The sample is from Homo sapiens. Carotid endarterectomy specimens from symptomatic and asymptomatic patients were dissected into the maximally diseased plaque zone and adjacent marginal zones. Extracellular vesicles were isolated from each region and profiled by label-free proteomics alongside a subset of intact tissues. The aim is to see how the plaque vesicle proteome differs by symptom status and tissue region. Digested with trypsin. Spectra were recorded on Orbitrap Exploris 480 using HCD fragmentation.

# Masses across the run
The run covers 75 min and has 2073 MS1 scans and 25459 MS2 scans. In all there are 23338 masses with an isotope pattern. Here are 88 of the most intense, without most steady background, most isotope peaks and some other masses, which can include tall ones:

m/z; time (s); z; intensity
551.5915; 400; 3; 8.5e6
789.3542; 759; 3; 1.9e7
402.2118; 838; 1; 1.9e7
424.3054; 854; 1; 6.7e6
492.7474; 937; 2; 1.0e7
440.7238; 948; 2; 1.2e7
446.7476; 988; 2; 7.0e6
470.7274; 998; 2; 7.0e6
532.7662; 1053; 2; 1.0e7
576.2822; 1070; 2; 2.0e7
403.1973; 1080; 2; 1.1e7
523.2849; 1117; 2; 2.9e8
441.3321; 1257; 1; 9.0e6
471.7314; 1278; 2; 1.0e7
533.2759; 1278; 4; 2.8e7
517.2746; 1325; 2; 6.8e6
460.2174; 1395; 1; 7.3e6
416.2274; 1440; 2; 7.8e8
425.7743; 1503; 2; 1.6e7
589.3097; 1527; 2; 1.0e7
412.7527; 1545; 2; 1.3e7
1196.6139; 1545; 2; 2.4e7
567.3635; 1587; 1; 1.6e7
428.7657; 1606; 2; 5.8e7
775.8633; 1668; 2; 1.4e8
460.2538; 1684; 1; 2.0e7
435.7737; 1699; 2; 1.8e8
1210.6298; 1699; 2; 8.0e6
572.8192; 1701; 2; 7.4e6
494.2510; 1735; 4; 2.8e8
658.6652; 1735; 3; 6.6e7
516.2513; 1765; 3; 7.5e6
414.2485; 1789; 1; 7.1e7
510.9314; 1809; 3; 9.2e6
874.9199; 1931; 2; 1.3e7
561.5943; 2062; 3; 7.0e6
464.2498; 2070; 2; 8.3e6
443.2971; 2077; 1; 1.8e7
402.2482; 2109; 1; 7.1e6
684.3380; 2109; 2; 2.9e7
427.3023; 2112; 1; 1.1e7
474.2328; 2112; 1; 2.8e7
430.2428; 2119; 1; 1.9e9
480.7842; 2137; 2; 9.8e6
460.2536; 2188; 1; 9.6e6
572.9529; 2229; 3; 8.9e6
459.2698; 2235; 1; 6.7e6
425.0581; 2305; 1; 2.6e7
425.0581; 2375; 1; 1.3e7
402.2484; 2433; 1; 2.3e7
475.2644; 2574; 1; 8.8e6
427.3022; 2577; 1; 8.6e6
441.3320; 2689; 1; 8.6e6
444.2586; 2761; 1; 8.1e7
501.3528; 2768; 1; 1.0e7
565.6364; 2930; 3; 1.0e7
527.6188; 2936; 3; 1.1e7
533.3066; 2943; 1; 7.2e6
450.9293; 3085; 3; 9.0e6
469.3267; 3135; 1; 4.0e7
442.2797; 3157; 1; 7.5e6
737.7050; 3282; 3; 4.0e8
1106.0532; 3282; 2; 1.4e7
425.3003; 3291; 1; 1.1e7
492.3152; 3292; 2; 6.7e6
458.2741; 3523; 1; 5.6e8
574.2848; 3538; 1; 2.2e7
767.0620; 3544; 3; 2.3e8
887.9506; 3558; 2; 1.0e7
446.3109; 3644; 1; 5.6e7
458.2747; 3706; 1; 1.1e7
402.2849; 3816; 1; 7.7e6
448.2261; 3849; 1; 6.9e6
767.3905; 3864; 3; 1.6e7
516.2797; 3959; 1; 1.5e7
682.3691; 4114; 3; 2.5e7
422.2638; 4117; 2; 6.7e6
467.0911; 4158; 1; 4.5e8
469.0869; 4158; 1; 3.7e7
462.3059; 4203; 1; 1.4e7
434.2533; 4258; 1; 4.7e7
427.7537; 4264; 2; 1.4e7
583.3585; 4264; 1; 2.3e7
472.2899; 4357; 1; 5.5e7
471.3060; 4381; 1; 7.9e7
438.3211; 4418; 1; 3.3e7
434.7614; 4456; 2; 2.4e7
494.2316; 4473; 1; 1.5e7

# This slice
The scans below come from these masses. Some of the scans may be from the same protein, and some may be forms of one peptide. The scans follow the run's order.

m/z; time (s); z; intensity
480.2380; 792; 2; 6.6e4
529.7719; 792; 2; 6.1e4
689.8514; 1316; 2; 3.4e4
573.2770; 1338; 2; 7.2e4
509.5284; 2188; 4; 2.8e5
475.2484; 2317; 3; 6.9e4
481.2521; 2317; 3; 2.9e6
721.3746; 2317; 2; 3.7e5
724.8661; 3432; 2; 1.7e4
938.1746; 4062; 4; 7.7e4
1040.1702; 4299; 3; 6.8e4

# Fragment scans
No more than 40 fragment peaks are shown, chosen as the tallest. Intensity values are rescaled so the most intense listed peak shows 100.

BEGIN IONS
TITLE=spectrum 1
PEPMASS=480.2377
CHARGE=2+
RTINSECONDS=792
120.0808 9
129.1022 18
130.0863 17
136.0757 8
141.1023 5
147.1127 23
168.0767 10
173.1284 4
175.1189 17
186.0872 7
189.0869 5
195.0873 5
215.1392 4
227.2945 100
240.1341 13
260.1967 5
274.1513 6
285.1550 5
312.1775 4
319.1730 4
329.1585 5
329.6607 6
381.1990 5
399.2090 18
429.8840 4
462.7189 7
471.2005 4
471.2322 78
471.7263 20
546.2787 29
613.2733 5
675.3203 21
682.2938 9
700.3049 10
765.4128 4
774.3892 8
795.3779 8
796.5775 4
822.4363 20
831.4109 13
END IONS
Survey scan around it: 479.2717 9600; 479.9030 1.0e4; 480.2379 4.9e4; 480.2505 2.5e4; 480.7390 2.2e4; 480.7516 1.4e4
Annotated peaks: y(1) +R at 175.1189, y(2) +H at 312.1775, y(3) +S at 399.2090, y(4) +F at 546.2787, y(5) +E at 675.3203, y(6) +V at 774.3892, y(7) +G at 831.4109, b(2) +QG at 186.0872, b(3) +V at 285.1550, y(3)-H2O at 381.1990, y(5)-H2O++ at 329.1585, b(2)-H2O at 168.0767, p-H2O++ at 471.2322, p-NH3++ at 471.7263, immonium F at 120.0808
Proposed sequence: QGVEFSHR [almost certain, 99%]

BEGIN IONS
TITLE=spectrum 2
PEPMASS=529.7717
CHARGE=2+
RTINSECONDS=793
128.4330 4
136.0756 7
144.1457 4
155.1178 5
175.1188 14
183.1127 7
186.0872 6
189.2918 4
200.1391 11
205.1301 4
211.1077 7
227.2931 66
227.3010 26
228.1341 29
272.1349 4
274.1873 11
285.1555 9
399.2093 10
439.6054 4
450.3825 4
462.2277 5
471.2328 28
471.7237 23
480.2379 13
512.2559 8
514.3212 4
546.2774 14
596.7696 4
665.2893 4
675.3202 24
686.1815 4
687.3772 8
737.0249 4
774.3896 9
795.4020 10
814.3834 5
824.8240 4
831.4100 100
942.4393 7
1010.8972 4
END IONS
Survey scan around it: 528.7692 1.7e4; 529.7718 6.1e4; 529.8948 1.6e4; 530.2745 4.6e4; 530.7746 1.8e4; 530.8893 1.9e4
Compared with scan 1, the neutral mass is about 99.07 Da heavier. The two peak together, so the shorter may have broken off the longer in the ion source. The peaks in common include scan 1's y(1), y(3), y(4), y(5), y(6) and y(7). Shifted by that mass: scan 1's b(2) to 285.1555 (b(3) here).
Annotated peaks: y(1) +R at 175.1188, y(3) +SH at 399.2093, y(4) +F at 546.2774, y(5) +E at 675.3202, y(6) +V at 774.3896, y(7) +G at 831.4100, y(8)++ +Q at 480.2379, b(2) +VQ at 228.1341, b(3) +G at 285.1555, y(7)-NH3 at 814.3834, y(8)-NH3 at 942.4393, y(8)-H2O++ at 471.2328, y(8)-NH3++ at 471.7237, b(2)-NH3 at 211.1077, a(2) at 200.1391, int QG at 186.0872
Proposed sequence: VQGVEFSHR [almost certain, 99%]

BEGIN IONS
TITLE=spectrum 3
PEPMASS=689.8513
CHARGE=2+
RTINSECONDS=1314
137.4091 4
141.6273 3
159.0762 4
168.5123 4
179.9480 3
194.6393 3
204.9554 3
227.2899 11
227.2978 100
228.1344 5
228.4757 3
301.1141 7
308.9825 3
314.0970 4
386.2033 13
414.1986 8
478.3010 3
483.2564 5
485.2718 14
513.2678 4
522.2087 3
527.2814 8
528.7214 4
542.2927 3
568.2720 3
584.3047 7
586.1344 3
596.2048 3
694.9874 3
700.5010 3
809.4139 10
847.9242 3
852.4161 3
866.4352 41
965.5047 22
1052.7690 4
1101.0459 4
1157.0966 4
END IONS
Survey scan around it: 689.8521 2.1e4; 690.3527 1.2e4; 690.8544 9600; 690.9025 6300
Annotated peaks: y(5) at 527.2814, y(6) +G at 584.3047, y(8) +PQ at 809.4139, y(9) +G at 866.4352, y(10) +V at 965.5047, y(10)++ at 483.2564, b(4) at 301.1141, b(5) +I at 414.1986, b(6) +V at 513.2678, b(10) at 852.4161, a(2) at 159.0762, a(5) at 386.2033, a(6) at 485.2718, int GGI at 228.1344
Proposed sequence: GEGGIVGPQGP[Oxidation]P[Oxidation]GPK [less likely, 25%]; else GEGGIVGPQGPP[Oxidation]GP[Oxidation]K [less likely, 10%]; else another sequence or form [more likely than not, 65%]

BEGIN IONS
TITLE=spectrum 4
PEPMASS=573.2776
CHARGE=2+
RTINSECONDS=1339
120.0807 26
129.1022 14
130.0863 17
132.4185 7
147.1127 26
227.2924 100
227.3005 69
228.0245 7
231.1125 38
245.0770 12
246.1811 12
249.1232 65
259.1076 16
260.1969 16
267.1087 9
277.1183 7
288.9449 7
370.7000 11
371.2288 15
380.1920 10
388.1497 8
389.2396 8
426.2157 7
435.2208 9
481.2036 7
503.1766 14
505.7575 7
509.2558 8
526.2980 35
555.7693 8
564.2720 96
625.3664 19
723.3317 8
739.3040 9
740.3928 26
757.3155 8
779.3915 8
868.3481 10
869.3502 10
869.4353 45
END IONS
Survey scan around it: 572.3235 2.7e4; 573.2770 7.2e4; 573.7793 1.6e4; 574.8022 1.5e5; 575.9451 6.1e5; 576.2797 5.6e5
Annotated peaks: y(1) +K at 147.1127, y(2) +L at 260.1969, y(3) +E at 389.2396, y(4) +H at 526.2980, y(5) +V at 625.3664, y(6) +D at 740.3928, y(6)++ at 370.7000, y(7) +E at 869.4353, y(7)++ at 435.2208, b(2) +EF at 277.1183, b(6) at 757.3155, y(1)-H2O at 129.1022, y(1)-NH3 at 130.0863, y(3)-H2O at 371.2288, y(7)-H2O++ at 426.2157, b(2)-H2O at 259.1076, b(3)-H2O at 388.1497, b(4)-H2O at 503.1766, b(6)-H2O at 739.3040, b(7)-H2O at 868.3481, a(2) at 249.1232, p-H2O++ at 564.2720, int ED at 245.0770, int HE at 267.1087, int HEL at 380.1920, int EDVH at 481.2036, immonium F at 120.0807, b(7)-H2O isotope at 869.3502
Proposed sequence: EFEDVHELK [almost certain, 99%]

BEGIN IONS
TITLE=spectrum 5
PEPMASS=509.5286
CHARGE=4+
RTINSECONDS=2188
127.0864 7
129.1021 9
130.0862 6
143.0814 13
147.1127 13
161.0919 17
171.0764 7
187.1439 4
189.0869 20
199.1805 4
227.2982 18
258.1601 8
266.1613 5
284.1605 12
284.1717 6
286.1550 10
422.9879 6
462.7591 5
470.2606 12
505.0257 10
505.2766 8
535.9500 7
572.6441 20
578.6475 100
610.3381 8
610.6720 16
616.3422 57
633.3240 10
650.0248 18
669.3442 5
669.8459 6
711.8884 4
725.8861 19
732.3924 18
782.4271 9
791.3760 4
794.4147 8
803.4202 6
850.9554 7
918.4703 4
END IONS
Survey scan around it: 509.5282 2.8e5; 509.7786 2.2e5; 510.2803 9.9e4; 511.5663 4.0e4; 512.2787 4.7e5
Annotated peaks: y(1) +K at 147.1127, y(2) +H at 284.1717, y(15)+++ at 578.6475, y(16)+++ +L at 616.3422, y(17)+++ +T at 650.0248, b(2) +ST at 189.0869, y(1)-H2O at 129.1021, y(1)-NH3 at 130.0862, y(2)-H2O at 266.1613, b(2)-H2O at 171.0764, b(3)-H2O at 284.1605, a(2) at 161.0919, p-H2O++++ at 505.0257, p-NH3++++ at 505.2766
Proposed sequence: STLPDADREREAILAIHK [highly likely, 90%]

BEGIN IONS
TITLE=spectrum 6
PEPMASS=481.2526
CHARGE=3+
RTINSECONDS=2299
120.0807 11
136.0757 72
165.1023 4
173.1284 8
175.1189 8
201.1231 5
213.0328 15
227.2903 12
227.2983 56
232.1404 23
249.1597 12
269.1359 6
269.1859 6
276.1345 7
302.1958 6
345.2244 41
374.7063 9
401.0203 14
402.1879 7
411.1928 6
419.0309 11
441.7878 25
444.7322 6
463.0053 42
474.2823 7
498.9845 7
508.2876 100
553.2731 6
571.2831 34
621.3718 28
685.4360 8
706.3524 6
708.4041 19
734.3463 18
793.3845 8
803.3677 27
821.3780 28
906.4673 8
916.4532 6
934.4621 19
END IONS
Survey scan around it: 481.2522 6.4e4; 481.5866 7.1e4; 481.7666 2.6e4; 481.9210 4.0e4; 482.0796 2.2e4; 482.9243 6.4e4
Annotated peaks: y(1) +R at 175.1189, y(2) +G at 232.1404, y(3) +I at 345.2244, y(4) +Y at 508.2876, y(5) +L at 621.3718, y(6) +S at 708.4041, b(5) at 571.2831, b(6) +Y at 734.3463, b(7) +S at 821.3780, b(7)++ at 411.1928, b(8) +L at 934.4621, b(5)-H2O at 553.2731, b(7)-H2O at 803.3677, b(7)-H2O++ at 402.1879, b(8)-H2O at 916.4532, a(6) at 706.3524, a(7) at 793.3845, a(8) at 906.4673, int SL-CO at 173.1284, int SL at 201.1231, immonium Y at 136.0757
Proposed sequence: ERVGEYSLYIGR [almost certain, 99%]

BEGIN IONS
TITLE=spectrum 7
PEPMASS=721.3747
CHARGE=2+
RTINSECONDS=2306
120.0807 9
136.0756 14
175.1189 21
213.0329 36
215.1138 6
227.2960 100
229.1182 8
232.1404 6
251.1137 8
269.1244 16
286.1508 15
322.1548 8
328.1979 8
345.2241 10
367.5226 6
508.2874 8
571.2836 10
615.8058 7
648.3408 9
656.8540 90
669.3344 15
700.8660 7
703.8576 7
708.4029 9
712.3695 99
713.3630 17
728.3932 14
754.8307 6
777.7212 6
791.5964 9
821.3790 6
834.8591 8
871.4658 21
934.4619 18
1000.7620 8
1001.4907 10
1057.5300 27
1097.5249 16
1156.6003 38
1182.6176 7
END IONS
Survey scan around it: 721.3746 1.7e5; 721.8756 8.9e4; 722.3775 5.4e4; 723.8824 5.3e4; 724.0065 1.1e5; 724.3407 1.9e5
The same neutral mass as scan 6, at another charge and at about the same time. The peaks in common include that scan's b(5), b(7), b(8), y(1), y(2), y(3), y(4) and y(6).
Annotated peaks: y(1) +R at 175.1189, y(2) +G at 232.1404, y(3) +I at 345.2241, y(4) +Y at 508.2874, y(6) +SL at 708.4029, y(7) +Y at 871.4658, y(9) +GE at 1057.5300, y(10) +V at 1156.6003, y(11)++ +R at 656.8540, b(2) +ER at 286.1508, b(5) +VGE at 571.2836, b(7) +YS at 821.3790, b(8) +L at 934.4619, b(9) +Y at 1097.5249, y(2)-NH3 at 215.1138, y(3)-NH3 at 328.1979, y(11)-NH3++ at 648.3408, b(2)-NH3 at 269.1244, p-H2O++ at 712.3695, immonium Y at 136.0756
Proposed sequence: ERVGEYSLYIGR [almost certain, 99%]

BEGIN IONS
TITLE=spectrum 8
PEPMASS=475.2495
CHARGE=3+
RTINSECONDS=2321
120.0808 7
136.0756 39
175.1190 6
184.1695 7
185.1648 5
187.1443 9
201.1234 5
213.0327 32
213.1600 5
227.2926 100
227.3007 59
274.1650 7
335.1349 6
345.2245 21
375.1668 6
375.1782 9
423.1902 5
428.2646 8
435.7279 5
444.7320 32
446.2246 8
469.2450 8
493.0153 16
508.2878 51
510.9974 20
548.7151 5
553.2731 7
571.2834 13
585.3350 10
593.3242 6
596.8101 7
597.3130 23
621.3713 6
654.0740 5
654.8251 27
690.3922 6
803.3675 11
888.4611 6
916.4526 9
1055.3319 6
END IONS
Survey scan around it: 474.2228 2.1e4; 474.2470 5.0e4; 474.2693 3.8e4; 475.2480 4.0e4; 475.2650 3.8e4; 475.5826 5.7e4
Relative to scan 7, the neutral mass is about 18.01 Da lighter. Shared peaks include that scan's b(5), y(1), y(3) and y(4). Moved by the same mass: that scan's b(7) to 803.3675, b(8) to 916.4526, y(6) to 690.3922.
Annotated peaks: y(1) +R at 175.1190, y(3) +IG at 345.2245, y(4) +Y at 508.2878, y(5) +L at 621.3713, y(6) +S[Dehydrated] at 690.3922, b(5) at 571.2834, b(7) +YS[Dehydrated] at 803.3675, b(8) +L at 916.4526, b(5)-H2O at 553.2731, a(8) at 888.4611, p-H2O+++ at 469.2450, immonium Y at 136.0756
Proposed sequence: ERVGEYS[Dehydrated]LYIGR [highly likely, 90%]

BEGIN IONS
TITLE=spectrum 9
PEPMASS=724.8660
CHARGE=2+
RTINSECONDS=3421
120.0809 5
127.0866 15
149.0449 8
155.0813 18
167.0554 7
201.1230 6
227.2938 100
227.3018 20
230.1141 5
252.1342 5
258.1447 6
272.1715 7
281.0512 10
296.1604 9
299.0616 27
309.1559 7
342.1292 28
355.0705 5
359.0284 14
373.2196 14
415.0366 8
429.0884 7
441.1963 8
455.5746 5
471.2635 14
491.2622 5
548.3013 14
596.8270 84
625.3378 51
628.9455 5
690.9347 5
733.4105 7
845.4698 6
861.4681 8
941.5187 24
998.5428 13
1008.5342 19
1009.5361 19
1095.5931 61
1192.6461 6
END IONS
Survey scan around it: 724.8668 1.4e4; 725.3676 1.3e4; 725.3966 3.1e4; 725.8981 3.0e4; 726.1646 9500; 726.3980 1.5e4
Annotated peaks: y(7) at 733.4105, y(8) +Q at 861.4681, y(9) +F at 1008.5342, b(3) +DPE at 342.1292, b(4) +V at 441.1963, immonium F at 120.0809, y(9) isotope at 1009.5361
Proposed sequence: DPEVFQTVSEGLK [highly likely, 90%]

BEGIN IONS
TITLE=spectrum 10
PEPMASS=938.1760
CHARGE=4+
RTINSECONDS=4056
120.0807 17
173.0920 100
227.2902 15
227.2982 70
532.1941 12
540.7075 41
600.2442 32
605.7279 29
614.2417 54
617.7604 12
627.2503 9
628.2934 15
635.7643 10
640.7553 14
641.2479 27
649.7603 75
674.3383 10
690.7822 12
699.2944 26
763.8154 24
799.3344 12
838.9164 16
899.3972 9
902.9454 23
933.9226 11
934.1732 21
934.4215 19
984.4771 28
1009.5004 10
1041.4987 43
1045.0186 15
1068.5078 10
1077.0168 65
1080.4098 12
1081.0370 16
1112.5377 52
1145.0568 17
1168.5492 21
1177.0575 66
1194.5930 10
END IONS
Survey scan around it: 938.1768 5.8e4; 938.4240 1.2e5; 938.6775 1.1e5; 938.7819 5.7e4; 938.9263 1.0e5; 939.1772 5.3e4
Annotated peaks: y(11)++ at 674.3383, y(14)++ +DTI at 838.9164, y(15)++ +Q at 902.9454, y(16)++ +Y at 984.4771, y(17)++ +N at 1041.4987, y(18)++ +A at 1077.0168, y(19)++ +A at 1112.5377, y(20)++ +E at 1177.0575, b(8) at 1080.4098, b(8)++ at 540.7075, b(9)++ +F at 614.2417, b(10)++ +A at 649.7603, b(11)++ +V at 699.2944, b(12)++ +E at 763.8154, b(13)++ +A at 799.3344, y(17)-CH4SO++ at 1009.5004, y(18)-CH4SO++ at 1045.0186, y(18)-NH3++ at 1068.5078, y(20)-CH4SO++ at 1145.0568, y(20)-NH3++ at 1168.5492, b(8)-NH3++ at 532.1941, b(9)-NH3++ at 605.7279, b(10)-H2O++ at 640.7553, b(10)-NH3++ at 641.2479, b(11)-NH3++ at 690.7822, p-NH3++++ at 933.9226, immonium F at 120.0807, p-NH3++++ isotope at 934.1732, p-NH3++++ 2nd isotope at 934.4215
Proposed sequence: QMREM[Dioxidation]EENFAVEAANYQDTIGRLQDEIQNM[Oxidation]K [less likely, 20%]; else QM[Dioxidation]REMEENFAVEAANYQDTIGRLQDEIQNM[Oxidation]K [less likely, 15%]; else another sequence or form [more likely than not, 65%]

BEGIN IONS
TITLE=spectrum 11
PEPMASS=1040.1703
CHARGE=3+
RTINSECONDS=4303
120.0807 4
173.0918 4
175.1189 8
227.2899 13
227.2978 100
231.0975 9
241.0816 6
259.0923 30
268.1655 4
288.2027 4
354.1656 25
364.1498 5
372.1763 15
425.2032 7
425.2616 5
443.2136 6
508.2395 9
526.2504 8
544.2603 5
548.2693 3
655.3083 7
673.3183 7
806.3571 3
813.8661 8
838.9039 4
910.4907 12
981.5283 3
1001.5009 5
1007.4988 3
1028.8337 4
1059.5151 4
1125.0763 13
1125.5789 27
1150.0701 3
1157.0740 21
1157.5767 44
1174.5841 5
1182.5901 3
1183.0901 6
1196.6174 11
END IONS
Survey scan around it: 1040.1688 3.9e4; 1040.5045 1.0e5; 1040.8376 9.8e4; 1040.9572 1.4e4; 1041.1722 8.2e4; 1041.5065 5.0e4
Annotated peaks: y(1) +R at 175.1189, y(2) +L at 288.2027, y(3) +H at 425.2616, y(7) at 910.4907, y(8) +A at 981.5283, y(10) +GS at 1125.5789, y(11) +A at 1196.6174, y(18)++ at 1001.5009, y(21)++ +PVD at 1157.0740, b(2) +EE at 259.0923, b(3) +L at 372.1763, b(4) +A at 443.2136, b(5) +T at 544.2603, b(7) +FD at 806.3571, y(21)-CH4SO++ at 1125.0763, b(2)-H2O at 241.0816, b(3)-H2O at 354.1656, b(4)-H2O at 425.2032, b(5)-H2O at 526.2504, b(6)-H2O at 673.3183, a(2) at 231.0975, int AT at 173.0918, int TFD at 364.1498, immonium F at 120.0807, y(21)++ isotope at 1157.5767
Proposed sequence: EELATFDPVDNIVFNM[Oxidation]AAGSAPM[Oxidation]QLHLR [highly likely, 90%]

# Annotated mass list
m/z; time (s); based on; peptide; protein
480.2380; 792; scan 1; QGVEFSHR; APOB
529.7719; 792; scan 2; VQGVEFSHR; APOB
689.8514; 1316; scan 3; GEGGIVGPQGP[Oxidation]P[Oxidation]GPK (only a guess); COL8A1, if the peptide is right
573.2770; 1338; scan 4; EFEDVHELK; LRRC17
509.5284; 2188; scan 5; STLPDADREREAILAIHK; ACTN4
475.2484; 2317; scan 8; ERVGEYS[Dehydrated]LYIGR; APCS
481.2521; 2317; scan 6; ERVGEYSLYIGR; APCS
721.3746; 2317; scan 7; ERVGEYSLYIGR; APCS
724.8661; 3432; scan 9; DPEVFQTVSEGLK; EHD3
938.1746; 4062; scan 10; QMREM[Dioxidation]EENFAVEAANYQDTIGRLQDEIQNM[Oxidation]K (only a guess); VIM, if the peptide is right
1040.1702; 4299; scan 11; EELATFDPVDNIVFNM[Oxidation]AAGSAPM[Oxidation]QLHLR; APOM

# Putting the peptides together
- Scans 1 and 2: 2 peptides of Apolipoprotein B-100 (APOB, P04114). These scans cover residues 1859-1867 of its 4563 residues.